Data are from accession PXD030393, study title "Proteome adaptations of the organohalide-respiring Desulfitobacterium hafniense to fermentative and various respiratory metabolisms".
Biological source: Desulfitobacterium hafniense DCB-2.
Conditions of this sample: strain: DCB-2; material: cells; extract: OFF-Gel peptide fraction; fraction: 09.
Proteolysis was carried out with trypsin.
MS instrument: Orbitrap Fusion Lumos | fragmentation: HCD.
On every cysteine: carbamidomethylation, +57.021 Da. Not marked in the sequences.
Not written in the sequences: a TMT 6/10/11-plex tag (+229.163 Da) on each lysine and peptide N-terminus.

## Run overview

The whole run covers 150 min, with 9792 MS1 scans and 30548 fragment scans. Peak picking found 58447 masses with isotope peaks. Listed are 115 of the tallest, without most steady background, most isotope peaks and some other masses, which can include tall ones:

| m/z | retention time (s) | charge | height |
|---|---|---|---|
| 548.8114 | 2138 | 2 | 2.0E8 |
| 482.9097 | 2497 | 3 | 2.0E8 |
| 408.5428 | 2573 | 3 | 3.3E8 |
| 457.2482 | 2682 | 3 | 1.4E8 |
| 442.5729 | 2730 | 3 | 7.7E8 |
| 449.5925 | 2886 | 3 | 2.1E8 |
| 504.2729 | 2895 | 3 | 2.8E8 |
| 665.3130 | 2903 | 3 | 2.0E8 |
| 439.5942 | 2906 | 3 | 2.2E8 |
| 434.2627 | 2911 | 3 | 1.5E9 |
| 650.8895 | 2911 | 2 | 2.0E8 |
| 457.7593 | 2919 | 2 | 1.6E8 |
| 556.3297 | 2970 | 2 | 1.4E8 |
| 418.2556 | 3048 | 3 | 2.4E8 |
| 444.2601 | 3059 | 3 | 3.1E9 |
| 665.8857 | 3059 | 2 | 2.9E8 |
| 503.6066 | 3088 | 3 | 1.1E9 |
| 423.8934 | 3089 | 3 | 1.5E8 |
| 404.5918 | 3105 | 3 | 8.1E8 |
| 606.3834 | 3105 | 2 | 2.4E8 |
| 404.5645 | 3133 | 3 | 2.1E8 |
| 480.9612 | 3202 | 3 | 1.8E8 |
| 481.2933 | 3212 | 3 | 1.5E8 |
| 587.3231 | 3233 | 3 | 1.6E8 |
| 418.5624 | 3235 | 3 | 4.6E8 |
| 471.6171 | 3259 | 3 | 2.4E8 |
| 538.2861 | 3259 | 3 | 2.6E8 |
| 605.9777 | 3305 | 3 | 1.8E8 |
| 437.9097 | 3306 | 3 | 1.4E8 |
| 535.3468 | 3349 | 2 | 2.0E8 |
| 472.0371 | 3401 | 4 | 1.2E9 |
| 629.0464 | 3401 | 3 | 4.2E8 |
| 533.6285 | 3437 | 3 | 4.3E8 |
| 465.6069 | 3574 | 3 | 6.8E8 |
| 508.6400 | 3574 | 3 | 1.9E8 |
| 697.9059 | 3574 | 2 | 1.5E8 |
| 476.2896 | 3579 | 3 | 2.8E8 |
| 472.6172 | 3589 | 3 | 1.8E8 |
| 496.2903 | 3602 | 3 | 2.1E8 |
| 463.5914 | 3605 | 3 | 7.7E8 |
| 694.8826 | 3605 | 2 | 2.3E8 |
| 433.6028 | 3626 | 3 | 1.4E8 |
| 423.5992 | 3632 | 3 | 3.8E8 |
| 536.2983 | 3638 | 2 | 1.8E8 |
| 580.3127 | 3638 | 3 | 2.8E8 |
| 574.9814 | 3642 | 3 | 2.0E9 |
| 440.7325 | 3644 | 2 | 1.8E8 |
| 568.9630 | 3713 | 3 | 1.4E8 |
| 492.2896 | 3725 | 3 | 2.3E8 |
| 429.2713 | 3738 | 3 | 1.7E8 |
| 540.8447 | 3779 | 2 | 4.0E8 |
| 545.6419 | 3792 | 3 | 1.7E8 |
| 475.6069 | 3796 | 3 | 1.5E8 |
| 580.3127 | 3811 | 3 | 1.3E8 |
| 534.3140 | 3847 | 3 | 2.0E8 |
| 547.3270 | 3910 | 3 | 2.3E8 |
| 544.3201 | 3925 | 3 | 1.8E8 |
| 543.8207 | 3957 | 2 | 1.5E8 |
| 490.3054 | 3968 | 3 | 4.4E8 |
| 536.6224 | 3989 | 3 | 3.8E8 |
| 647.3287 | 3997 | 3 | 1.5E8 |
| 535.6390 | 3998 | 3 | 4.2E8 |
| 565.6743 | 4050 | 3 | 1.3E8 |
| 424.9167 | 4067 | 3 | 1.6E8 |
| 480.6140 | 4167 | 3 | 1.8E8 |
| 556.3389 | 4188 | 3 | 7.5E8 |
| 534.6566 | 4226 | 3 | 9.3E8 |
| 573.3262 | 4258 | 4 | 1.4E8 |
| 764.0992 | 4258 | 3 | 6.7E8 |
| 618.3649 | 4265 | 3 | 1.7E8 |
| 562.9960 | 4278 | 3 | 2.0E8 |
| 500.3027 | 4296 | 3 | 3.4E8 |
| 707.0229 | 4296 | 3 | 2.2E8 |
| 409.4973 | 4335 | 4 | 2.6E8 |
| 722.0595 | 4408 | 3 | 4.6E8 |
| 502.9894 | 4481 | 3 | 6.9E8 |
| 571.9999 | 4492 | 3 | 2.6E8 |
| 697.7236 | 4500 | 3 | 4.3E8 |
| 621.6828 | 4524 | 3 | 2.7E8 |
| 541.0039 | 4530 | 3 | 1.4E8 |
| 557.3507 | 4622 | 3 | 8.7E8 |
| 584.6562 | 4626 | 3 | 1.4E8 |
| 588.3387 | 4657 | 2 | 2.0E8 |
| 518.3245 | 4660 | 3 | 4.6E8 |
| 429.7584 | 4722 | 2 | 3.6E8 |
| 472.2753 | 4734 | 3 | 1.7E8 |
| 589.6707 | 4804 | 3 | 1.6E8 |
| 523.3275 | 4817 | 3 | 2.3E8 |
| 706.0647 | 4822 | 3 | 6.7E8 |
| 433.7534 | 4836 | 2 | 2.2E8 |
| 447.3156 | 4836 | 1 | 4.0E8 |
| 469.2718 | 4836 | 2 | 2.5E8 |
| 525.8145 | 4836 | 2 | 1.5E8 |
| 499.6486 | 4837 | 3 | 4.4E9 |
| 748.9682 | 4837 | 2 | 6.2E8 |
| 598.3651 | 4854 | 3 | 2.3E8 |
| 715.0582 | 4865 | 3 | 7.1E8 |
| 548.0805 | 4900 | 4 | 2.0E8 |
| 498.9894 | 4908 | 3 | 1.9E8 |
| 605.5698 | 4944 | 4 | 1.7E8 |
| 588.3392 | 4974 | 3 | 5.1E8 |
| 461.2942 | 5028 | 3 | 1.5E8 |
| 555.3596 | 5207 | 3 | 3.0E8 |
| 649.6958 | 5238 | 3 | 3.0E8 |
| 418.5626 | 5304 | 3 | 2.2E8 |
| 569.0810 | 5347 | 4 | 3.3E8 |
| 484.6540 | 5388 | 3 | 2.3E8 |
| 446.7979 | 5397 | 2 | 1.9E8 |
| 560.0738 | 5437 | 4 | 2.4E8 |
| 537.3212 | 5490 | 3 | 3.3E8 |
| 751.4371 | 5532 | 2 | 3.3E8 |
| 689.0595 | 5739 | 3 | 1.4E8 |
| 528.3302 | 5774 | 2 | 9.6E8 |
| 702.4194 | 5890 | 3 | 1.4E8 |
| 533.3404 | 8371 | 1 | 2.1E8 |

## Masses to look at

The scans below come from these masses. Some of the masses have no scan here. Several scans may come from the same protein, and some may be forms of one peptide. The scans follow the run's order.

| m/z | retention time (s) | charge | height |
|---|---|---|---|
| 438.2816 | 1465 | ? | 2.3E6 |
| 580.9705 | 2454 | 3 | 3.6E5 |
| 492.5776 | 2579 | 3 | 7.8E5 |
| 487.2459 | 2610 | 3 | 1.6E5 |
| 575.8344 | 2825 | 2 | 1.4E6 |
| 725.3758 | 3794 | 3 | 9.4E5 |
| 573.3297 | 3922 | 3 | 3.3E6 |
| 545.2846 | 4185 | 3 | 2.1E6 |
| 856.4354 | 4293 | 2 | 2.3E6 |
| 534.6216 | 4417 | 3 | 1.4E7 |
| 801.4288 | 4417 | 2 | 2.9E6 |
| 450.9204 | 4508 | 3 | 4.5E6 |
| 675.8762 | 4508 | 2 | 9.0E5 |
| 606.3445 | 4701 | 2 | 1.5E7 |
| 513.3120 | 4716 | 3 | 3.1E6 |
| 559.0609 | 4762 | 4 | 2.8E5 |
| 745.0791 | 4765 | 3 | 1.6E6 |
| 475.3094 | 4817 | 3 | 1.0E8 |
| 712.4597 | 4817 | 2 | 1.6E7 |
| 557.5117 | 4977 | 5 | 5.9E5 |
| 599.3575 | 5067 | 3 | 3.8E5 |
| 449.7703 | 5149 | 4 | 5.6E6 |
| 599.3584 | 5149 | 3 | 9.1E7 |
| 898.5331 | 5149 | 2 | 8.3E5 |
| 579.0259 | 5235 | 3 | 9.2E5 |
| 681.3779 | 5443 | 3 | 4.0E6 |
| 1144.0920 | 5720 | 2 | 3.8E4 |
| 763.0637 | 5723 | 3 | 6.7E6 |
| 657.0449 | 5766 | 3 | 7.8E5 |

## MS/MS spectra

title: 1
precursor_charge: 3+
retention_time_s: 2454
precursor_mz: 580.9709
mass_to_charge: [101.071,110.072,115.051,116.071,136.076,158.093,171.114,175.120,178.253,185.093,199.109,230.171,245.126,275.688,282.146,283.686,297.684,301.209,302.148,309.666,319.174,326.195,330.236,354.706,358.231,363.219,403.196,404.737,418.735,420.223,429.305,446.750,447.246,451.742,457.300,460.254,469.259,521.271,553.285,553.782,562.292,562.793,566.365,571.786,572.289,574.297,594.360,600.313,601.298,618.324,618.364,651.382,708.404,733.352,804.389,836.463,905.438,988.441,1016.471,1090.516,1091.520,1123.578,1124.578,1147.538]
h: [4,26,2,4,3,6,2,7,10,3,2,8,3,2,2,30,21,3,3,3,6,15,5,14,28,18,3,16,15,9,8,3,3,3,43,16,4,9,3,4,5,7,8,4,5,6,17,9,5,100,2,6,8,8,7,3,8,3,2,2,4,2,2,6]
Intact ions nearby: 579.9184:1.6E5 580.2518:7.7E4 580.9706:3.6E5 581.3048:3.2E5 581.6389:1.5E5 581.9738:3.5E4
Marked peaks: y1 +R (175.120), y3 +GS (319.174), y4 +T (420.223), y5 +T (521.271), y6 +P (618.324), y6(2+) (309.666), y7 +D (733.352), y8 +A (804.389), y9 +T (905.438), y11 +GQ (1090.516), y12 +G (1147.538), b1 +Q (358.231), b2 +V (457.300), b3 +H (594.360), b3(2+) (297.684), b4 +G (651.382), b4(2+) (326.195), b5 +G (708.404), b5(2+) (354.706), b6 +Q (836.463), b6(2+) (418.735), b7(2+) +T (469.259), b9 +AD (1123.578), b9(2+) (562.292), y1-NH3 (158.093), y2-NH3 (245.126), y3-NH3 (302.148), y4-NH3 (403.196), y6-H2O (600.313), y6-NH3 (601.298), y10-NH3 (1016.471), b7-H2O(2+) (460.254), b9-H2O(2+) (553.285), b9-NH3(2+) (553.782), a1 (330.236), a2 (429.305), a3 (566.365), internal GG (115.051), internal PT-CO (171.114), internal PT (199.109), imm. Q (101.071), imm. H (110.072), cleaved tag (230.171), b9(2+) 13C (562.793), b9 13C (1124.578)
Peptide candidates: {"QVHGGQTADPTTGSR": "confident"}
Protein: O-acetylhomoserine/O-acetylserine sulfhydrylase (Dhaf_1146, B8G0Z0)

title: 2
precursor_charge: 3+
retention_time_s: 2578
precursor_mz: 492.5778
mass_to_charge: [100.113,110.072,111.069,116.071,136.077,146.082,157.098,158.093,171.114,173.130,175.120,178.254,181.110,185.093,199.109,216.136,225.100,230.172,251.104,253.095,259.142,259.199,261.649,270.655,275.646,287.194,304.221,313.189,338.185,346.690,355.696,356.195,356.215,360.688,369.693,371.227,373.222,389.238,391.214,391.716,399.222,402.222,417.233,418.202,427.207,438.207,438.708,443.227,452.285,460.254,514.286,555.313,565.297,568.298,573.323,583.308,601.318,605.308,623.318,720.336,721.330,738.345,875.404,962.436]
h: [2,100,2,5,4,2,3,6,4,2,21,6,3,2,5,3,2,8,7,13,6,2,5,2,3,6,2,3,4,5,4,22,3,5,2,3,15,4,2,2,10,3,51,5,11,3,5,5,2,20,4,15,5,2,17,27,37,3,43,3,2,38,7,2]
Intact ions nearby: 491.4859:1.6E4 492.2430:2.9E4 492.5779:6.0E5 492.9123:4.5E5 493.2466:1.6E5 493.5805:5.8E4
Marked peaks: none made
Peptide candidates: not identified

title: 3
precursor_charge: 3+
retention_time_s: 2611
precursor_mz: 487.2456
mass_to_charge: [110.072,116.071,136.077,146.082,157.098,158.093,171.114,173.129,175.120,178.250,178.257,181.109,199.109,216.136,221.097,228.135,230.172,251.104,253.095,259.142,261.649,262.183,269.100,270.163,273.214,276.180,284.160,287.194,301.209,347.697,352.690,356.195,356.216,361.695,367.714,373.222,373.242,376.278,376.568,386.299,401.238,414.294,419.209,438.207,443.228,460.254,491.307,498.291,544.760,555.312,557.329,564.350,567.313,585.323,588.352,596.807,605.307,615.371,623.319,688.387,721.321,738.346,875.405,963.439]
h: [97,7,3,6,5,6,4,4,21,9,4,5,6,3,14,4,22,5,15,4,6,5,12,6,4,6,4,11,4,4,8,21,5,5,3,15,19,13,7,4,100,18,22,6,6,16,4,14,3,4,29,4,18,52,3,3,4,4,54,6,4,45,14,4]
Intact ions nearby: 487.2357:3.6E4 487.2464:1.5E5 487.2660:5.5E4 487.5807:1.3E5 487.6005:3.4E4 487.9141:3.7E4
Marked peaks: y1 +R (175.120), y3 +PT (373.222), y4 +S (460.254), y5 +Y (623.319), y6 +D (738.346), y7 +H (875.405), y7(2+) (438.207), b1 +G (287.194), b2 +N (401.238), b3 +P (498.291), b4 +S (585.323), b5(2+) +H (361.695), b6(2+) +D (419.209), y1-NH3 (158.093), y2-NH3 (259.142), y3-NH3 (356.195), y4-NH3 (443.228), y5-H2O (605.307), y6-NH3 (721.321), b4-H2O (567.313), b5-H2O(2+) (352.690), a2 (373.242), a4 (557.329), internal PT-CO (171.114), internal PT (199.109), internal YS (251.104), internal HD (253.095), imm. H (110.072), imm. Y (136.077), cleaved tag (230.172)
Peptide candidates: {"GNPSHDYSPTR": "confident"}
Protein: Ig domain protein (Dhaf_4481, B8FWI4)

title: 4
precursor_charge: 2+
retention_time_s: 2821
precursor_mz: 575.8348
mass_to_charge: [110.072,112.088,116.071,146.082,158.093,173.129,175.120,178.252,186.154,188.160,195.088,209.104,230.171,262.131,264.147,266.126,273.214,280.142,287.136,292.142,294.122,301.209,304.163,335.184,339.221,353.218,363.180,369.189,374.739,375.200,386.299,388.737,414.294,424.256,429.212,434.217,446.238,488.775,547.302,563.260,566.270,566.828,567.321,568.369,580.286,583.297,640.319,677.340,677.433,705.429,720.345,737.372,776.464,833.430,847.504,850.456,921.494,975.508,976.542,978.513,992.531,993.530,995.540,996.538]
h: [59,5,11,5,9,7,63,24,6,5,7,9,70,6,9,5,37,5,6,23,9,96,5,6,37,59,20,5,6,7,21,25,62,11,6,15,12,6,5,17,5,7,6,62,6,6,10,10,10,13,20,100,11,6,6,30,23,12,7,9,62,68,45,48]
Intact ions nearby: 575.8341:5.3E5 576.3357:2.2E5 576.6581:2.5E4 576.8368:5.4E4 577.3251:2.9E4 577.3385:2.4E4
Marked peaks: y1 +R (175.120), y2 +E (304.163), y3 +A (375.200), y4 +A (446.238), y5 +H (583.297), y6 +G (640.319), y7 +P (737.372), y7(2+) (369.189), y8 +L (850.456), b1 +A (301.209), b2 +L (414.294), b4 +PG (568.369), b5 +H (705.429), b5(2+) (353.218), b6 +A (776.464), b6(2+) (388.737), b7 +A (847.504), b7(2+) (424.256), b8 +E (976.542), b8(2+) (488.775), y1-NH3 (158.093), y2-NH3 (287.136), y4-NH3 (429.212), y5-NH3 (566.270), y7-NH3 (720.345), y8-NH3 (833.430), a1 (273.214), a2 (386.299), a5 (677.433), p-H2O(2+) (566.828), p-NH3(2+) (567.321), internal GH (195.088), internal HA (209.104), internal GHA (266.126), internal HAA (280.142), internal PGH (292.142), internal PGHA (363.180), internal PGHAA (434.217), internal PGHAAE (563.260), imm. H (110.072), imm. R-NH3 (112.088), cleaved tag (230.171)
Peptide candidates: {"ALPGHAAER": "confident"}
Protein: Monogalactosyldiacylglycerol synthase (Dhaf_4379, B8FVI2)

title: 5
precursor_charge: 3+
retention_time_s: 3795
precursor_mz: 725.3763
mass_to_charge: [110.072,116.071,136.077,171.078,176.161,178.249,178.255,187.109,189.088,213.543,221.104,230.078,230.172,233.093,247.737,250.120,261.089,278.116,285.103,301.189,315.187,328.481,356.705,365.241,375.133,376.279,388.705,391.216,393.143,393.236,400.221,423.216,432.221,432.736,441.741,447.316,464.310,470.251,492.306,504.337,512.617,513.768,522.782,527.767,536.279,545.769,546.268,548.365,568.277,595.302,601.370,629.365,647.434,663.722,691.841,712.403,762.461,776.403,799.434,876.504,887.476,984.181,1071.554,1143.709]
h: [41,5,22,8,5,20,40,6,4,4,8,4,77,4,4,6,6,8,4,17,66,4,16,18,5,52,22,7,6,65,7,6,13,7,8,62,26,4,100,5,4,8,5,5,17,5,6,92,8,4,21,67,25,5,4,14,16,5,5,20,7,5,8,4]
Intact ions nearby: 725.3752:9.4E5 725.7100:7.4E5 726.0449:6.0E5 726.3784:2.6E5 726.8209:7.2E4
Marked peaks: y1 +K (376.279), y2 +A (447.316), y3 +T (548.365), y4 +V (647.434), y5 +D (762.461), y6 +N (876.504), b1 +Y (393.236), b2 +V (492.306), b3 +H (629.365), b3(2+) (315.187), b4 +M(ox) (776.403), b4(2+) (388.705), b5(2+) +S (432.221), b8(2+) +TGN (568.277), b4-CH4SO (712.403), b5-CH4SO (799.434), b5-H2O(2+) (423.216), b8-CH4SO (1071.554), a1 (365.241), a2 (464.310), a3 (601.370), internal ST-H2O (171.078), internal ST (189.088), internal ND (230.078), internal NY-CO (250.120), internal NY (278.116), internal HM(ox) (285.103), internal YND (393.143), imm. H (110.072), imm. Y (136.077), cleaved tag (230.172)
Peptide candidates: {"YVHM(ox)STGNYNDVTAK": "confident"}
Protein: Polyphosphate kinase (ppk, B8FS05)

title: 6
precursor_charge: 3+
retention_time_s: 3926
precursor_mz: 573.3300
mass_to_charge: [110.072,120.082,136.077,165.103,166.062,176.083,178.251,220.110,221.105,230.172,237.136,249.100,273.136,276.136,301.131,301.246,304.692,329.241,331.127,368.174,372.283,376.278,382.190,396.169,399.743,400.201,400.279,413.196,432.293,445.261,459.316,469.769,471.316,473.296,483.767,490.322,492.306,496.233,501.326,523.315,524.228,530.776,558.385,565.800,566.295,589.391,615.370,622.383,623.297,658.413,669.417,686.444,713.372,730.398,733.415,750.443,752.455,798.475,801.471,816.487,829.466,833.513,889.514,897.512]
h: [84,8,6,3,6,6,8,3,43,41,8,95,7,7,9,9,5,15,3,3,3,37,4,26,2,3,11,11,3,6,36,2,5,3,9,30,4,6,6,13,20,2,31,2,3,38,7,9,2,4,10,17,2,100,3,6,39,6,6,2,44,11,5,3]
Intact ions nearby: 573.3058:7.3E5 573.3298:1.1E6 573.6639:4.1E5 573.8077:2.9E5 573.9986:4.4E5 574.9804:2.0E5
Marked peaks: y1 +K (376.278), y2 +N (490.322), y3 +V (589.391), y4 +Y (752.455), y5 +H (889.514), y5(2+) (445.261), b1 +V (329.241), b2 +A (400.279), b3 +T (501.326), b4 +N (615.370), b5 +D (730.398), b6 +V (829.466), b7(2+) +H (483.767), y2-NH3 (473.296), b5-NH3 (713.372), a1 (301.246), a2 (372.283), a6 (801.471), internal VH (237.136), internal HY-CO (273.136), internal HY (301.131), internal TND (331.127), internal VHY (400.201), imm. H (110.072), imm. Y (136.077), cleaved tag (230.172)
Peptide candidates: {"VATNDVHYVNK": "confident"}
Protein: DNA polymerase III subunit alpha (Dhaf_2410, B8FTK4)

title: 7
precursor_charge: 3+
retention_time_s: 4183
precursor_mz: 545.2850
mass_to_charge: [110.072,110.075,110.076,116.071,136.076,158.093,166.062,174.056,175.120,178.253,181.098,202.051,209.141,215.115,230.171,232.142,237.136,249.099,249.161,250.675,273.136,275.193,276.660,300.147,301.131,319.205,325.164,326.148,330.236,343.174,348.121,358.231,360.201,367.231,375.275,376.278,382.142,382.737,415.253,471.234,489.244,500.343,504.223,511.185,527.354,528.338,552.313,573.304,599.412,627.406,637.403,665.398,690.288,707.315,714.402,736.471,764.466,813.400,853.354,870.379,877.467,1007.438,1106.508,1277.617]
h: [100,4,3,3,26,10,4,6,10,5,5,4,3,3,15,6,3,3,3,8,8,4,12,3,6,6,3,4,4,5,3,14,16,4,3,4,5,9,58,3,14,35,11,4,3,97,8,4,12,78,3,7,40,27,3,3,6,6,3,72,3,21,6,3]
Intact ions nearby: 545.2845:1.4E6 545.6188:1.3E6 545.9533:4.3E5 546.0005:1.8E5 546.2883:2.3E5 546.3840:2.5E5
Marked peaks: y1 +R (175.120), y2 +G (232.142), y3 +Q (360.201), y4 +E (489.244), y5 +W(diox) (707.315), y6 +Y (870.379), y7 +H (1007.438), y7(2+) (504.223), y8 +V (1106.508), b1 +Q (358.231), b2 +G (415.253), b3 +I (528.338), b4 +V (627.406), b5 +H (764.466), b5(2+) (382.737), b7(2+) +YW(diox) (573.304), y1-NH3 (158.093), y2-NH3 (215.115), y3-NH3 (343.174), y4-H2O (471.234), y5-NH3 (690.288), y6-NH3 (853.354), a1 (330.236), a3 (500.343), a4 (599.412), a5 (736.471), internal VH-CO (209.141), internal VH (237.136), internal HY-CO (273.136), internal HY (301.131), internal W(diox)E (348.121), internal YW(diox) (382.142), internal YW(diox)E (511.185), imm. H (110.072), imm. Y (136.076), cleaved tag (230.171)
Peptide candidates: {"QGIVHYW(diox)EQGR": "probable"}
Protein: 3-isopropylmalate dehydratase large subunit (leuC, Q24XT4)

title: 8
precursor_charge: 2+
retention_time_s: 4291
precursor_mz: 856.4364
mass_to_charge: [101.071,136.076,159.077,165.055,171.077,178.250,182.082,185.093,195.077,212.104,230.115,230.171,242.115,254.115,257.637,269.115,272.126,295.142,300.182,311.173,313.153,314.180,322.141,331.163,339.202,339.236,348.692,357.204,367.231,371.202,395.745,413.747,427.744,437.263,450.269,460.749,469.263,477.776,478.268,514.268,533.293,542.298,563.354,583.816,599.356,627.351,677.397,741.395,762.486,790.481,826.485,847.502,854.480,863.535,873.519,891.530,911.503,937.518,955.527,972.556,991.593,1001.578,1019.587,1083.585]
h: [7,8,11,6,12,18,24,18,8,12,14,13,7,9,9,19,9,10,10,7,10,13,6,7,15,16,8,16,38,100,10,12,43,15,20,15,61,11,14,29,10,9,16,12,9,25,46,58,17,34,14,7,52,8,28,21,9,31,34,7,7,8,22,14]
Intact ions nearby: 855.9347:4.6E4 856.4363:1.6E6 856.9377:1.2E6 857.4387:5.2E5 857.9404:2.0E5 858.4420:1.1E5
Marked peaks: y1 +Y (182.082), y2 +S (269.115), b1 +H (367.231), b2 +M(ox) (514.268), b3 +I (627.351), b4 +N (741.395), b5 +L (854.480), b6 +T (955.527), b6(2+) (478.268), b7 +Q (1083.585), b7(2+) (542.298), y3-H2O (322.141), b2-CH4SO (450.269), b3-CH4SO (563.354), b4-CH4SO (677.397), b5-CH4SO (790.481), b6-CH4SO (891.530), b6-H2O (937.518), b6-H2O(2+) (469.263), b7-CH4SO (1019.587), b7-H2O(2+) (533.293), b8-H2O(2+) (583.816), a1 (339.236), a3 (599.356), a5 (826.485), internal TQT-H2O (313.153), internal TQT (331.163), imm. Q (101.071), imm. Y (136.076), cleaved tag (230.171)
Peptide candidates: {"HM(ox)INLTQTTSASY": "confident"}
Protein: Orn/Lys/Arg decarboxylase major region (Dhaf_0181, B8FZG6)

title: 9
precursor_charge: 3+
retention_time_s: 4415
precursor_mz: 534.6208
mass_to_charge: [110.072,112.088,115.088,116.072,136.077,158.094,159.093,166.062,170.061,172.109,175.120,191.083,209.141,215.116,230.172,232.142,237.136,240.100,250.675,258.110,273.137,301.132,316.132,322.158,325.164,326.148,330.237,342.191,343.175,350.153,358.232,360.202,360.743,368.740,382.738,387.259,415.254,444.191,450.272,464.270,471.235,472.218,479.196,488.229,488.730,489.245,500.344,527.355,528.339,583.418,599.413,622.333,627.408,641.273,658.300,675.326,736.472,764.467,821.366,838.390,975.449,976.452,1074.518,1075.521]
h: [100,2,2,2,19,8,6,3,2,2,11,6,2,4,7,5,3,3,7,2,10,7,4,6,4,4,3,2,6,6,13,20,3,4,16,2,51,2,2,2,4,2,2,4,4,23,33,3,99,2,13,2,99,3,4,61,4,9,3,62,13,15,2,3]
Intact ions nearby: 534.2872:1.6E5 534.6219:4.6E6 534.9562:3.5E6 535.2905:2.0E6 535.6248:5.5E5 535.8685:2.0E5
Compared with scan 7, this peptide measures about 31.99 Da lighter. Recurring here: scan 7's b3, b4, b5, b5(2+), y1, y2, y3 and y4. Shifted by that mass, divided by the ion's charge: scan 7's y5 to 675.326, y6 to 838.390, y7 to 975.449, y7(2+) to 488.229, y8 to 1074.518.
Marked peaks: y1 +R (175.120), y2 +G (232.142), y3 +Q (360.202), y4 +E (489.245), y5 +W (675.326), y6 +Y (838.390), y7 +H (975.449), y7(2+) (488.229), y8 +V (1074.518), b1 +Q (358.232), b2 +G (415.254), b3 +I (528.339), b4 +V (627.408), b5 +H (764.467), b5(2+) (382.738), b6(2+) +Y (464.270), y1-NH3 (158.094), y2-NH3 (215.116), y3-H2O (342.191), y3-NH3 (343.175), y4-H2O (471.235), y4-NH3 (472.218), y5-NH3 (658.300), y6-NH3 (821.366), a1 (330.237), a2 (387.259), a3 (500.344), a4 (599.413), a5 (736.472), internal VH-CO (209.141), internal VH (237.136), internal EQ-H2O (240.100), internal EQ (258.110), internal HY-CO (273.137), internal HY (301.132), internal WE (316.132), internal YW-CO (322.158), internal YW (350.153), internal WEQ (444.191), internal YWE (479.196), imm. H (110.072), imm. R-NH3 (112.088), imm. Y (136.077), imm. W (159.093), cleaved tag (230.172), y7(2+) 13C (488.730), y7 13C (976.452)
Peptide candidates: {"QGIVHYWEQGR": "confident"}
Protein: 3-isopropylmalate dehydratase large subunit (leuC, Q24XT4)

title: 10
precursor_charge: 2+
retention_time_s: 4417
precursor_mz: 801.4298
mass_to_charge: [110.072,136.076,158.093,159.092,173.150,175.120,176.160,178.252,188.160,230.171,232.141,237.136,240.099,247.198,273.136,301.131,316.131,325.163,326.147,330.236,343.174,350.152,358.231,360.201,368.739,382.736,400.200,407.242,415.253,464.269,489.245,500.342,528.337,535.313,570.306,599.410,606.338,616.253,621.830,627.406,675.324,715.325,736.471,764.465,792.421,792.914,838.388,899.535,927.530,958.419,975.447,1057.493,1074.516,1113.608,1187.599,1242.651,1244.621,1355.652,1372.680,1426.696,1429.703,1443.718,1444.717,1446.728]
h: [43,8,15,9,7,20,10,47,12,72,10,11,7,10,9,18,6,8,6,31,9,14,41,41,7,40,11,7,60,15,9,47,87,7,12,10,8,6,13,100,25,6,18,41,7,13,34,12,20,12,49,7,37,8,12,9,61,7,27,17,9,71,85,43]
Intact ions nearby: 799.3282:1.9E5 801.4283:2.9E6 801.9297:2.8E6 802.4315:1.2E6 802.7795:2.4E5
Same neutral mass as scan 9, at another charge and at about the same time. Shared peaks include scan 9's y1, y2, y3, y4, y5, y6, y7 and y8.
Marked peaks: y1 +R (175.120), y2 +G (232.141), y3 +Q (360.201), y4 +E (489.245), y5 +W (675.324), y6 +Y (838.388), y7 +H (975.447), y8 +V (1074.516), y9 +I (1187.599), y10 +G (1244.621), b1 +Q (358.231), b2 +G (415.253), b3 +I (528.337), b4 +V (627.406), b5 +H (764.465), b5(2+) (382.736), b6 +Y (927.530), b6(2+) (464.269), b7 +W (1113.608), b8 +E (1242.651), b8(2+) (621.830), y1-NH3 (158.093), y3-NH3 (343.174), y7-NH3 (958.419), y8-NH3 (1057.493), a1 (330.236), a3 (500.342), a4 (599.410), a5 (736.471), a6 (899.535), p-H2O(2+) (792.421), p-NH3(2+) (792.914), internal VH (237.136), internal HY-CO (273.136), internal HY (301.131), internal WE (316.131), internal YW (350.152), internal VHY (400.200), internal GIVH (407.242), internal HYWE (616.253), imm. H (110.072), imm. Y (136.076), imm. W (159.092), cleaved tag (230.171)
Peptide candidates: {"QGIVHYWEQGR": "confident"}
Protein: 3-isopropylmalate dehydratase large subunit (leuC, Q24XT4)

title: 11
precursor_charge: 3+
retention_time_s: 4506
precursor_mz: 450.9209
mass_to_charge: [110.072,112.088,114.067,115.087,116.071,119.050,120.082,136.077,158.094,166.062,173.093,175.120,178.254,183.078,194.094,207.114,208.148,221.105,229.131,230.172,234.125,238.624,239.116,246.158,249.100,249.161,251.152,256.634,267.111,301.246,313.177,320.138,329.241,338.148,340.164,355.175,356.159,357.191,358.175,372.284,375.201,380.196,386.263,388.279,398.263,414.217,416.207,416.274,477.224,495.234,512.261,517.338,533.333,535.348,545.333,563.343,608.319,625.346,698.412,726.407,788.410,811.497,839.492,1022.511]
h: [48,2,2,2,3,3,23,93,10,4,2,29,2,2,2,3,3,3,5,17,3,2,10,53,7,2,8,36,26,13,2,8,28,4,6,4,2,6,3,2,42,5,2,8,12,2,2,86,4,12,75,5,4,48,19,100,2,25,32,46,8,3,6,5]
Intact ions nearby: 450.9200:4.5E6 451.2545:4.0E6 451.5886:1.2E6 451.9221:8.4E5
Marked peaks: y1 +R (175.120), y2 +A (246.158), y3 +E (375.201), y4 +H (512.261), y4(2+) (256.634), y5 +I (625.346), y5(2+) (313.177), y6 +Y (788.410), y8 +SF (1022.511), b1 +V (329.241), b2 +S (416.274), b3 +F (563.343), b4 +Y (726.407), b5 +I (839.492), y1-NH3 (158.094), y2-NH3 (229.131), y3-H2O (357.191), y3-NH3 (358.175), y4-NH3 (495.234), y5-NH3 (608.319), b2-H2O (398.263), b3-H2O (545.333), a1 (301.246), a2 (388.279), a3 (535.348), a4 (698.412), a5 (811.497), internal HE-CO (239.116), internal HE-H2O (249.100), internal IH (251.152), internal HE (267.111), internal HEA-H2O (320.138), internal HEA (338.148), internal IHE (380.196), internal YIH (414.217), imm. H (110.072), imm. R-NH3 (112.088), imm. F (120.082), imm. Y (136.077), cleaved tag (230.172)
Peptide candidates: {"VSFYIHEAR": "confident"}
Protein: DNA polymerase III subunit alpha (Dhaf_2410, B8FTK4)

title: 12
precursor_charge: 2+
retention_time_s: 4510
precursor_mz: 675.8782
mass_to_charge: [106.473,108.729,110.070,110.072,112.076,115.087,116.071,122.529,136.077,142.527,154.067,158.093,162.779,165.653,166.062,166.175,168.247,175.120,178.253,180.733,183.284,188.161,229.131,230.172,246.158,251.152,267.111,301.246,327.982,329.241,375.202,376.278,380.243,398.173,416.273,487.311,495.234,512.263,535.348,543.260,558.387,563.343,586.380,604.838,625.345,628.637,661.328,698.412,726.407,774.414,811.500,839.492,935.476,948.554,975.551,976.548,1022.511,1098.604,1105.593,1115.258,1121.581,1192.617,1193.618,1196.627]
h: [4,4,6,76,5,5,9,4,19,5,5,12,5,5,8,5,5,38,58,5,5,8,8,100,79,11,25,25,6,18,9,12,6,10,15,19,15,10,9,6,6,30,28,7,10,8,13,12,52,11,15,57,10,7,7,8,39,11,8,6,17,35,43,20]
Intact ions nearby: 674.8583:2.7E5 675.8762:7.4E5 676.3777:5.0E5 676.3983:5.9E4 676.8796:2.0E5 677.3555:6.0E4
Same neutral mass as scan 11, in a different charge state and at about the same time. Shared peaks include scan 11's b4, b5, y1, y2, y3, y4, y5 and y8.
Marked peaks: y1 +R (175.120), y2 +A (246.158), y3 +E (375.202), y4 +H (512.263), y5 +I (625.345), y7 +FY (935.476), y8 +S (1022.511), b1 +V (329.241), b2 +S (416.273), b3 +F (563.343), b4 +Y (726.407), b5 +I (839.492), b6 +H (976.548), b7 +E (1105.593), y1-NH3 (158.093), y2-NH3 (229.131), y4-NH3 (495.234), a1 (301.246), a3 (535.348), a4 (698.412), a5 (811.500), a6 (948.554), internal IH (251.152), internal HE (267.111), internal SFY (398.173), internal YIHE (543.260), imm. H (110.072), imm. Y (136.077), cleaved tag (230.172)
Peptide candidates: {"VSFYIHEAR": "confident"}
Protein: DNA polymerase III subunit alpha (Dhaf_2410, B8FTK4)

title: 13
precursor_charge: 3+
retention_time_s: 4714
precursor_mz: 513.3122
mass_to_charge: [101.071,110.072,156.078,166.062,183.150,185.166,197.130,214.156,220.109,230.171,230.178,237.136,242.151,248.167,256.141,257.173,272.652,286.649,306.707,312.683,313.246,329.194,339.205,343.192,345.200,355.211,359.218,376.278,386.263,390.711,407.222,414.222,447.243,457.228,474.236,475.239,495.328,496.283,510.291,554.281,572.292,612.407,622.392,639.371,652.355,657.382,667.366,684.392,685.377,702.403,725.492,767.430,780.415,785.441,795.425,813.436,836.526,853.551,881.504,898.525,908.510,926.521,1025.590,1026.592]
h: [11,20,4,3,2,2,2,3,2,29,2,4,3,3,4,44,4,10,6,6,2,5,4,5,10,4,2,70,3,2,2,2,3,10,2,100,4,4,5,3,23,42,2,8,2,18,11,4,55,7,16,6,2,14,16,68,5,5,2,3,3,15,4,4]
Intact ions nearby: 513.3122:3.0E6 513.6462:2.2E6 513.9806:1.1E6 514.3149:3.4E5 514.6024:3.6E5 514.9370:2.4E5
Marked peaks: none made
Peptide candidates: none found

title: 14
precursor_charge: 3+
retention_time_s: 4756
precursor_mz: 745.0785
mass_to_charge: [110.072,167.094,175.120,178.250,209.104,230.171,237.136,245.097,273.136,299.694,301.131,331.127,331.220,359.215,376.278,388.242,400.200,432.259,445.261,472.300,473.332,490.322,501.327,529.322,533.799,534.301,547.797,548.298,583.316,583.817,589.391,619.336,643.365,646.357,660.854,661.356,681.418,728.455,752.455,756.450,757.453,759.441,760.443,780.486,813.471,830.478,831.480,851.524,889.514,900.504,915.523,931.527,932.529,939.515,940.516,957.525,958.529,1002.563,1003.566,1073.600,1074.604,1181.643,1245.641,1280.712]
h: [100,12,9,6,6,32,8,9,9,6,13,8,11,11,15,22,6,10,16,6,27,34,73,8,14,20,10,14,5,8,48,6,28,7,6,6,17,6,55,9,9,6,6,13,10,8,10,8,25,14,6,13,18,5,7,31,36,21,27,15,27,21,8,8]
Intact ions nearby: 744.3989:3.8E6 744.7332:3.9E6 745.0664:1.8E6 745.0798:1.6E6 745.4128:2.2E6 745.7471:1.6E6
Compared with scan 6, this peptide measures about 515.25 Da heavier. The peaks in common include scan 6's y1, y2, y3, y4, y5 and y5(2+). Moved by the same mass: scan 6's b2 to 915.523 (b7 here), b5 to 1245.641 (b10 here).
Marked peaks: y1 +K (376.278), y2 +N (490.322), y3 +V (589.391), y4 +Y (752.455), y5 +H (889.514), y5(2+) (445.261), b1 +T (331.220), b2 +G (388.242), b3 +I (501.327), b7 (915.523), b10 +TND (1245.641), b5-CH4SO (681.418), b6-CH4SO (780.486), b7-CH4SO (851.524), b10-CH4SO (1181.643), b11-CH4SO (1280.712), a3 (473.332), internal VH (237.136), internal PM(ox) (245.097), internal HY-CO (273.136), internal HY (301.131), internal TND (331.127), internal VHY (400.200), imm. H (110.072), cleaved tag (230.171)
Peptide candidates: {"TGIPM(ox)VATNDVHYVNK": "confident"}
Protein: DNA polymerase III subunit alpha (Dhaf_2410, B8FTK4)
Looks chimeric with: EIGNIGSGHAATALSTM(ox)LSR (3+, m/z 744.40): y1 (175.120), b2 (472.300), b3 (529.322), b4 (643.365), b5 (756.450), b6 (813.471), b7 (900.504), b8 (957.525)

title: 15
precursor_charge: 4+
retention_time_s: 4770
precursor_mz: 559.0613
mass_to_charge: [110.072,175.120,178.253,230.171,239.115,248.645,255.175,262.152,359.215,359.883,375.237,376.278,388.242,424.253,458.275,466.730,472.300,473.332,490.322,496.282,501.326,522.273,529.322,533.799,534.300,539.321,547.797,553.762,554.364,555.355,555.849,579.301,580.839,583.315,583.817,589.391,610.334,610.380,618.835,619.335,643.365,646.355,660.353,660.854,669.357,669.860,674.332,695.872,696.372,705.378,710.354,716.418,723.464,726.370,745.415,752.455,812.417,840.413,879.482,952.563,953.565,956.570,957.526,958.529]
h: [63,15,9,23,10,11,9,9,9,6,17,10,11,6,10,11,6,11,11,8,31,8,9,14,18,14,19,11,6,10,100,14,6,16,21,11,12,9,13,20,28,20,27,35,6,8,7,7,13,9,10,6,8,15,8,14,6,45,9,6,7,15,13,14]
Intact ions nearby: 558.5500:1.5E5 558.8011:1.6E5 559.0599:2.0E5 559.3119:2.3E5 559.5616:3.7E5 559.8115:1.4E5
Same neutral mass as scan 14, in a different charge state and at about the same time. The peaks in common include that scan's b2, b3, y1, y2, y3 and y4.
Marked peaks: y1 +K (376.278), y2 +N (490.322), y3 +V (589.391), y4 +Y (752.455), b2 +TG (388.242), b3 +I (501.326), b5 +PM(ox) (745.415), a3 (473.332), imm. H (110.072), cleaved tag (230.171)
Peptide candidates: {"TGIPM(ox)VATNDVHYVNK": "probable"}
Protein: DNA polymerase III subunit alpha (Dhaf_2410, B8FTK4)

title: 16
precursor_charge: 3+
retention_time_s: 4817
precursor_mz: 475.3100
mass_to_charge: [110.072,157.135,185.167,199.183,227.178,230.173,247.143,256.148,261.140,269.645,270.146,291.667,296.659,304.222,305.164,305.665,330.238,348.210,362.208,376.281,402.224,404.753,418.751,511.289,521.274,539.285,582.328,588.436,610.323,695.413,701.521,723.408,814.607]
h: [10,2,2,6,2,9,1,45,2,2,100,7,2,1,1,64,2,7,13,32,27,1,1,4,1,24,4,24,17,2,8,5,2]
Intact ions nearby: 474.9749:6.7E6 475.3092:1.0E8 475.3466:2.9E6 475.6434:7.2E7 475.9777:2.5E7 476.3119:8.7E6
Marked peaks: y1 +K (376.281), y3 +LV (588.436), y4 +I (701.521), y5 +L (814.607), b2 +GD (402.224), b3 +H (539.285), b3(2+) (270.146), b4 +A (610.323), b4(2+) (305.665), b5 +L (723.408), b5(2+) (362.208), b6(2+) +I (418.751), b3-H2O (521.274), b3-H2O(2+) (261.140), b4-H2O(2+) (296.659), a3 (511.289), a4 (582.328), a5 (695.413), internal LI-CO (199.183), internal LI (227.178), imm. H (110.072), cleaved tag (230.173)
Peptide candidates: {"GDHALILVK": "confident"}
Protein: Ig domain protein (Dhaf_4481, B8FWI4)

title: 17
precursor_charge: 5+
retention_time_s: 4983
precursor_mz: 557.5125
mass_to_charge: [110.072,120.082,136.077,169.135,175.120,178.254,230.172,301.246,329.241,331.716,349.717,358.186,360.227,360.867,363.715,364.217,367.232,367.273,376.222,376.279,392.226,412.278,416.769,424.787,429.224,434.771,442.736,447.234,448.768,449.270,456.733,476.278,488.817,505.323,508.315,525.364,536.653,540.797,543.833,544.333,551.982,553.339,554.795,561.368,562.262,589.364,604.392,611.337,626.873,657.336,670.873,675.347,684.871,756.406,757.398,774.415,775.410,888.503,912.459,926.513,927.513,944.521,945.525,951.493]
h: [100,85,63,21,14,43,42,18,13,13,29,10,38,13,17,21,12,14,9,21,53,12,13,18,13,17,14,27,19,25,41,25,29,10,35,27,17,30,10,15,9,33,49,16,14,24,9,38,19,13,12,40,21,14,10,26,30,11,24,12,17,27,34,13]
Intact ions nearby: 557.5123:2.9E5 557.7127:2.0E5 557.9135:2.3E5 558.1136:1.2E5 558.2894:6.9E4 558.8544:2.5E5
Marked peaks: y1 +K (376.279), y2(2+) +K (367.273), y3(2+) +D (424.787), y4(2+) +Q (488.817), y5(2+) +E (553.339), y6(2+) +F (626.873), b1 +H (367.232), b6 (912.459), b6(2+) (456.733), b8(2+) +PV (554.795), b9(2+) +L (611.337), b10(2+) +F (684.871), y5-H2O(2+) (544.333), imm. H (110.072), imm. F (120.082), imm. Y (136.077), cleaved tag (230.172)
Peptide candidates: {"HYSGTHPVLFYFEQDKK": "confident"}
Protein: DNA polymerase III subunit alpha (Dhaf_2410, B8FTK4)

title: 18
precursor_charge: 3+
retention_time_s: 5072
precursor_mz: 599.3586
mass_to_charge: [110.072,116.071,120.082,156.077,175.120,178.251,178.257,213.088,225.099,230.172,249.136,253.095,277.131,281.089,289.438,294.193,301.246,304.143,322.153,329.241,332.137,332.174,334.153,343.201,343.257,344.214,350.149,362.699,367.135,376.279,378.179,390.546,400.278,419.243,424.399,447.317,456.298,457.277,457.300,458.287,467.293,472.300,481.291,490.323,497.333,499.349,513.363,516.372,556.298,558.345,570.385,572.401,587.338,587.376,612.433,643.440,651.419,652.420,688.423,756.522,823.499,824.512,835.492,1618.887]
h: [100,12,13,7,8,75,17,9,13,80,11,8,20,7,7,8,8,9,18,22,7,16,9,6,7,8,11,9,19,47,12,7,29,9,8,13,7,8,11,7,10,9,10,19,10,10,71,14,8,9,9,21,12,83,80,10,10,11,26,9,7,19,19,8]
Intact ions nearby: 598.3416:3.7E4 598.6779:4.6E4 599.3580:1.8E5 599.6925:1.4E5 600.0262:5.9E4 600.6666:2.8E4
Marked peaks: y1 +K (376.279), y2 +N (490.323), y3 +P (587.376), y3(2+) (294.193), y4 +T (688.423), y5 +F (835.492), b1 +V (329.241), b2 +A (400.278), b3 +L (513.363), b4 +V (612.433), b6 +PD (824.512), b7(2+) +H (481.291), a1 (301.246), internal PD (213.088), internal DH-CO (225.099), internal DH (253.095), internal PDH (350.149), imm. H (110.072), imm. F (120.082), cleaved tag (230.172)
Peptide candidates: {"VALVPDHFTPNK": "confident"}
Protein: 3-isopropylmalate dehydratase large subunit (leuC, Q24XT4)

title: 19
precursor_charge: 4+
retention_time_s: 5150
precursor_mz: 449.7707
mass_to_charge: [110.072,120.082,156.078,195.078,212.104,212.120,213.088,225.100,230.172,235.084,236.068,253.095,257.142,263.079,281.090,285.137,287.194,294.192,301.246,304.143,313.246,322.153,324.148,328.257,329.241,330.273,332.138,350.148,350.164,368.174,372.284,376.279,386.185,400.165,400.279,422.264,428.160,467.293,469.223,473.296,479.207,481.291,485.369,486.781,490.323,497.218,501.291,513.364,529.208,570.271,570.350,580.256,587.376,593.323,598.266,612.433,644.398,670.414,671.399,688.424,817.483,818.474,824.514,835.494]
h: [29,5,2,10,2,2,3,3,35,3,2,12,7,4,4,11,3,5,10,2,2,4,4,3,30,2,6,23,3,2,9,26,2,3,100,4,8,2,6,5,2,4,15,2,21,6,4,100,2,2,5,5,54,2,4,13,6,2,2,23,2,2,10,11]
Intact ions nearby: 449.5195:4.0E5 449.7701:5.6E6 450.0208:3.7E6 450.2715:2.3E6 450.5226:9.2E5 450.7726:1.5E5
The same neutral mass as scan 18, in a different charge state. The peaks in common include that scan's b6, b7(2+), y1, y2, y3, y3(2+), y4 and y5.
Marked peaks: y1 +K (376.279), y2 +N (490.323), y3 +P (587.376), y3(2+) (294.192), y4 +T (688.424), y5 +F (835.494), y6(2+) +H (486.781), b1 +V (329.241), b2 +A (400.279), b3 +L (513.364), b4 +V (612.433), b6 +PD (824.514), b7(2+) +H (481.291), y2-NH3 (473.296), y3-NH3 (570.350), y4-H2O (670.414), y4-NH3 (671.399), y5-H2O (817.483), y5-NH3 (818.474), a1 (301.246), a2 (372.284), a3 (485.369), internal PN (212.104), internal PD (213.088), internal DH-CO (225.100), internal DH (253.095), internal HF-CO (257.142), internal HF (285.137), internal PDH (350.148), internal HFT-H2O (368.174), internal HFT (386.185), internal DHF (400.165), internal PDHF (497.218), internal PDHFT (598.266), imm. H (110.072), imm. F (120.082), cleaved tag (230.172)
Peptide candidates: {"VALVPDHFTPNK": "confident"}
Protein: 3-isopropylmalate dehydratase large subunit (leuC, Q24XT4)

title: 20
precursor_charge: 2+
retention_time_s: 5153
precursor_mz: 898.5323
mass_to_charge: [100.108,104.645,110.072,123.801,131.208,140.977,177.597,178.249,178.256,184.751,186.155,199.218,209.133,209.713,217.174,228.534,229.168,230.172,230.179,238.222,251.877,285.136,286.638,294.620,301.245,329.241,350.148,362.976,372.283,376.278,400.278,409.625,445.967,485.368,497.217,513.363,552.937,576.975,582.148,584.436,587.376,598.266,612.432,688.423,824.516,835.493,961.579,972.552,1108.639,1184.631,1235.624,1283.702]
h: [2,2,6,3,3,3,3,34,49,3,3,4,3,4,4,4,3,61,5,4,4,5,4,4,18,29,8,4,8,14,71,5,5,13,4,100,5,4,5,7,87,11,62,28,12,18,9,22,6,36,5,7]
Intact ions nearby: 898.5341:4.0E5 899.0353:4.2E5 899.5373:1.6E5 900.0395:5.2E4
Same neutral mass as scan 19, at another charge and at about the same time. The peaks in common include that scan's b2, b3, b4, b6, y1, y3, y4 and y5.
Marked peaks: y1 +K (376.278), y3 +PN (587.376), y4 +T (688.423), y5 +F (835.493), y6 +H (972.552), y8 +PD (1184.631), y9 +V (1283.702), b1 +V (329.241), b2 +A (400.278), b3 +L (513.363), b4 +V (612.432), b6 +PD (824.516), b7 +H (961.579), b8 +F (1108.639), a1 (301.245), a2 (372.283), a3 (485.368), a4 (584.436), internal HF (285.136), internal PDH (350.148), internal PDHF (497.217), internal PDHFT (598.266), imm. H (110.072), cleaved tag (230.172)
Peptide candidates: {"VALVPDHFTPNK": "confident"}
Protein: 3-isopropylmalate dehydratase large subunit (leuC, Q24XT4)

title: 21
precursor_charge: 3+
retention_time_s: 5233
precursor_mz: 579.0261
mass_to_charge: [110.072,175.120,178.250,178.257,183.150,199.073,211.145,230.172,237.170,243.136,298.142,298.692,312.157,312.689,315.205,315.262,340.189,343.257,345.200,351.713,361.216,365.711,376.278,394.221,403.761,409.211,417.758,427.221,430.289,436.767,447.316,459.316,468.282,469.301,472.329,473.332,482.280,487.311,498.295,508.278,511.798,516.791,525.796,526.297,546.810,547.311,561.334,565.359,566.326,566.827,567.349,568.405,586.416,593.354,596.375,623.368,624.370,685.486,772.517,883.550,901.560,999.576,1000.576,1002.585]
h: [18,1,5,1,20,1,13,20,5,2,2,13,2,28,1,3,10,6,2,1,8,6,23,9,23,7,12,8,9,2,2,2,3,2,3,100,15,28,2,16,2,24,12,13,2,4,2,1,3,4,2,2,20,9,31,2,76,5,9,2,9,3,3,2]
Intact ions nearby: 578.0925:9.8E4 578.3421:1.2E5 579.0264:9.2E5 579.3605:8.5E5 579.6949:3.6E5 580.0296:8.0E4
Marked peaks: y1 +K (376.278), y2 +P (473.332), y2(2+) (237.170), y3 +L (586.416), y4 +V (685.486), y5 +S (772.517), y6 +E (901.560), b1 +L (343.257), b2 +S (430.289), b3 +G (487.311), b4 +H (624.370), b4(2+) (312.689), b5(2+) +P (361.216), b6(2+) +L (417.758), b7(2+) +E (482.280), b8(2+) +S (525.796), y3-H2O (568.405), y6-H2O (883.550), b3-H2O (469.301), b8-H2O(2+) (516.791), b9-H2O(2+) (566.326), a1 (315.262), a3 (459.316), a4 (596.375), internal PL-CO (183.150), internal PL (211.145), internal LE (243.136), internal PLE (340.189), internal PLES (427.221), imm. H (110.072), cleaved tag (230.172), b8(2+) 13C (526.297), b9-H2O(2+) 13C (566.827)
Peptide candidates: {"LSGHPLESVLPK": "confident"}
Protein: DNA polymerase III subunit alpha (Dhaf_2410, B8FTK4)

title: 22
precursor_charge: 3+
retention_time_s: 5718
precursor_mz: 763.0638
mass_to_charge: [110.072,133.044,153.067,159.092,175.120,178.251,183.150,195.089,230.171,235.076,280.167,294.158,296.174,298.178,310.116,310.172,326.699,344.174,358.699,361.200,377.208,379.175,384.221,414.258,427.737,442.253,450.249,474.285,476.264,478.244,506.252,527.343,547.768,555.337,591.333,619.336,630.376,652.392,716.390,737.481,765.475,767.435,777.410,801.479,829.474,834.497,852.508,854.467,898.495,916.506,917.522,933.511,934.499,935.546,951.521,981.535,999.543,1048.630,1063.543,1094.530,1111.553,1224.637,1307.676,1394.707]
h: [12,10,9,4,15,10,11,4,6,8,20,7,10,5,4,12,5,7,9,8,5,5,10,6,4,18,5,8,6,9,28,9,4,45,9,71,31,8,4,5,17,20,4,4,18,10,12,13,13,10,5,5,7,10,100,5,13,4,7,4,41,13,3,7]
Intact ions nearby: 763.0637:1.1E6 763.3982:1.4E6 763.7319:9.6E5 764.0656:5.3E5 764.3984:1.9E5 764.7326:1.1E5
Marked peaks: y1 +R (175.120), y2 +W (361.200), y3 +I (474.285), y5 +GV (630.376), y6 +H (767.435), y6(2+) (384.221), y7 +S (854.467), y7(2+) (427.737), y8 +P (951.521), y8(2+) (476.264), y9 +C (1111.553), y10 +I (1224.637), b1 +M(ox) (377.208), b2 +E (506.252), b3 +L (619.336), b4 +P (716.390), b5 +I (829.474), b6 +S (916.506), b7 +M(ox) (1063.543), y2-NH3 (344.174), y8-H2O (933.511), y8-NH3 (934.499), y9-NH3 (1094.530), y9-NH3(2+) (547.768), y11-CH4SO (1307.676), y12-CH4SO (1394.707), b2-CH4SO (442.253), b3-CH4SO (555.337), b4-CH4SO (652.392), b5-CH4SO (765.475), b6-CH4SO (852.508), b6-H2O (898.495), b7-CH4SO (999.543), a5 (801.479), internal HG (195.089), internal SM(ox) (235.076), internal PIS-H2O (280.167), internal HGV (294.158), internal PIS (298.178), internal PSHG (379.175), internal PSHGV (478.244), internal PSHGVI (591.333), imm. H (110.072), imm. C(cam) (133.044), imm. W (159.092), cleaved tag (230.171)
Peptide candidates: {"M(ox)ELPISM(ox)ICPSHGVIWR": "confident"}
Protein: Beta-lactamase domain protein (Dhaf_1187, B8G130)

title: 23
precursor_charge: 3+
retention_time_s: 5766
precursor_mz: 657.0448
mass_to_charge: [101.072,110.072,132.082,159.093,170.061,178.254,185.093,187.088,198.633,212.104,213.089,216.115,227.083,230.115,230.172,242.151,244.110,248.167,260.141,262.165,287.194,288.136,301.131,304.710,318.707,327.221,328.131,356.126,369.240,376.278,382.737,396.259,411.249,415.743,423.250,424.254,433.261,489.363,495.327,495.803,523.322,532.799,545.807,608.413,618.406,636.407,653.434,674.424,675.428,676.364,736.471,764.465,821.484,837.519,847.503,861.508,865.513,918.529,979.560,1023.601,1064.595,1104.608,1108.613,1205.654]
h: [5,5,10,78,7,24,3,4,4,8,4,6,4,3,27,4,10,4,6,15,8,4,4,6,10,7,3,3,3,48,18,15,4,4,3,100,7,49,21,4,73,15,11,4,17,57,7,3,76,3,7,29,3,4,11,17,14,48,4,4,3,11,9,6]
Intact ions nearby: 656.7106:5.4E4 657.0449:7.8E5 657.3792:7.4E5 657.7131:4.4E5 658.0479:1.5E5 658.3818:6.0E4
Marked peaks: y1 +K (376.278), y2 +L (489.363), y3 +E (618.406), y4 +G (675.428), y5 +W (861.508), y6 +G (918.529), y7 +W (1104.608), y8 +T (1205.654), b1 +G (287.194), b2 +H (424.254), b3 +V (523.322), b3(2+) (262.165), b4 +L (636.407), b4(2+) (318.707), b5 +Q (764.465), b5(2+) (382.737), b6 +T (865.513), b6(2+) (433.261), b8 +WG (1108.613), b10(2+) +WG (676.364), b6-H2O (847.503), b8-H2O(2+) (545.807), a2 (396.259), a3 (495.327), a4 (608.413), a5 (736.471), a6 (837.519), internal QT-H2O (212.104), internal WG-CO (216.115), internal QT (230.115), internal LQ (242.151), internal WG (244.110), internal TW-CO (260.141), internal TW (288.136), internal GWG (301.131), imm. Q (101.072), imm. H (110.072), imm. W (159.093), cleaved tag (230.172)
Peptide candidates: {"GHVLQTWGWGELK": "confident"}
Protein: Methicillin resistance protein (Dhaf_4843, B8FZ86)

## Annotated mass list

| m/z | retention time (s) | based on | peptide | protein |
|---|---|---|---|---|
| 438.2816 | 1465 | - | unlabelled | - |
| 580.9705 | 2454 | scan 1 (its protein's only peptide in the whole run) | QVHGGQTADPTTGSR | O-acetylhomoserine/O-acetylserine sulfhydrylase (B8G0Z0) (rests on one peptide) |
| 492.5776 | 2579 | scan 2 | unlabelled | - |
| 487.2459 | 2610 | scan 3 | GNPSHDYSPTR | Ig domain protein (B8FWI4) |
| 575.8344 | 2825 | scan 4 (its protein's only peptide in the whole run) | ALPGHAAER | Monogalactosyldiacylglycerol synthase (B8FVI2) (rests on one peptide) |
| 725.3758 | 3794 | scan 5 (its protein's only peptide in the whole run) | YVHM(ox)STGNYNDVTAK | ppk (rests on one peptide) |
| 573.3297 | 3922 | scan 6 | VATNDVHYVNK | DNA polymerase III subunit alpha (B8FTK4) |
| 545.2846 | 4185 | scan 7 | QGIVHYW(diox)EQGR | leuC |
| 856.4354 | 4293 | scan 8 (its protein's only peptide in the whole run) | HM(ox)INLTQTTSASY | Orn/Lys/Arg decarboxylase major region (B8FZG6) (rests on one peptide) |
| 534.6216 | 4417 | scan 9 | QGIVHYWEQGR | leuC |
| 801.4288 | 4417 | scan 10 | QGIVHYWEQGR | leuC |
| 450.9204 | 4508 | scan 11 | VSFYIHEAR | DNA polymerase III subunit alpha (B8FTK4) |
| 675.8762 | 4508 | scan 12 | VSFYIHEAR | DNA polymerase III subunit alpha (B8FTK4) |
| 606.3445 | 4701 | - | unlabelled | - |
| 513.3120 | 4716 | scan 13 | unlabelled | - |
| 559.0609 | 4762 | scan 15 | TGIPM(ox)VATNDVHYVNK | DNA polymerase III subunit alpha (B8FTK4) |
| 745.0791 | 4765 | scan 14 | TGIPM(ox)VATNDVHYVNK | DNA polymerase III subunit alpha (B8FTK4) |
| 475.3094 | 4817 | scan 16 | GDHALILVK | Ig domain protein (B8FWI4) |
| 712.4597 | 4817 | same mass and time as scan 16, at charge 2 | GDHALILVK | Ig domain protein (B8FWI4) |
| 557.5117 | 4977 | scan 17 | HYSGTHPVLFYFEQDKK | DNA polymerase III subunit alpha (B8FTK4) |
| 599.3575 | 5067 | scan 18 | VALVPDHFTPNK | leuC |
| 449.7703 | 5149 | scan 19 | VALVPDHFTPNK | leuC |
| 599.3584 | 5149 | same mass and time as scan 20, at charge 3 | VALVPDHFTPNK | leuC |
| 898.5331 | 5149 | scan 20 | VALVPDHFTPNK | leuC |
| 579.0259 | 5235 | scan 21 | LSGHPLESVLPK | DNA polymerase III subunit alpha (B8FTK4) |
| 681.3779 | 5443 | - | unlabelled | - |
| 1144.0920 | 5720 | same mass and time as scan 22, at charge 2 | M(ox)ELPISM(ox)ICPSHGVIWR | Beta-lactamase domain protein (B8G130) |
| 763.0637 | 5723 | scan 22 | M(ox)ELPISM(ox)ICPSHGVIWR | Beta-lactamase domain protein (B8G130) |
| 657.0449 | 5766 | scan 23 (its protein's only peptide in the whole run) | GHVLQTWGWGELK | Methicillin resistance protein (B8FZ86) (rests on one peptide) |

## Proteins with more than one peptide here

- Scans 3 and 16: 2 peptides of Ig domain protein (Dhaf_4481, B8FWI4). These scans cover residues 274-282 and 607-617 of its 637 residues.
- Scans 6, 11, 12, 14, 15, 17 and 21: 5 peptides of DNA polymerase III subunit alpha (Dhaf_2410, B8FTK4). These scans cover residues 196-211, 792-800, 951-962 and 1138-1154 of its 1190 residues.
- Scans 7, 9, 10, 18, 19 and 20: 2 peptides of 3-isopropylmalate dehydratase large subunit (leuC, Q24XT4). These scans cover residues 60-71 and 89-99 of its 421 residues.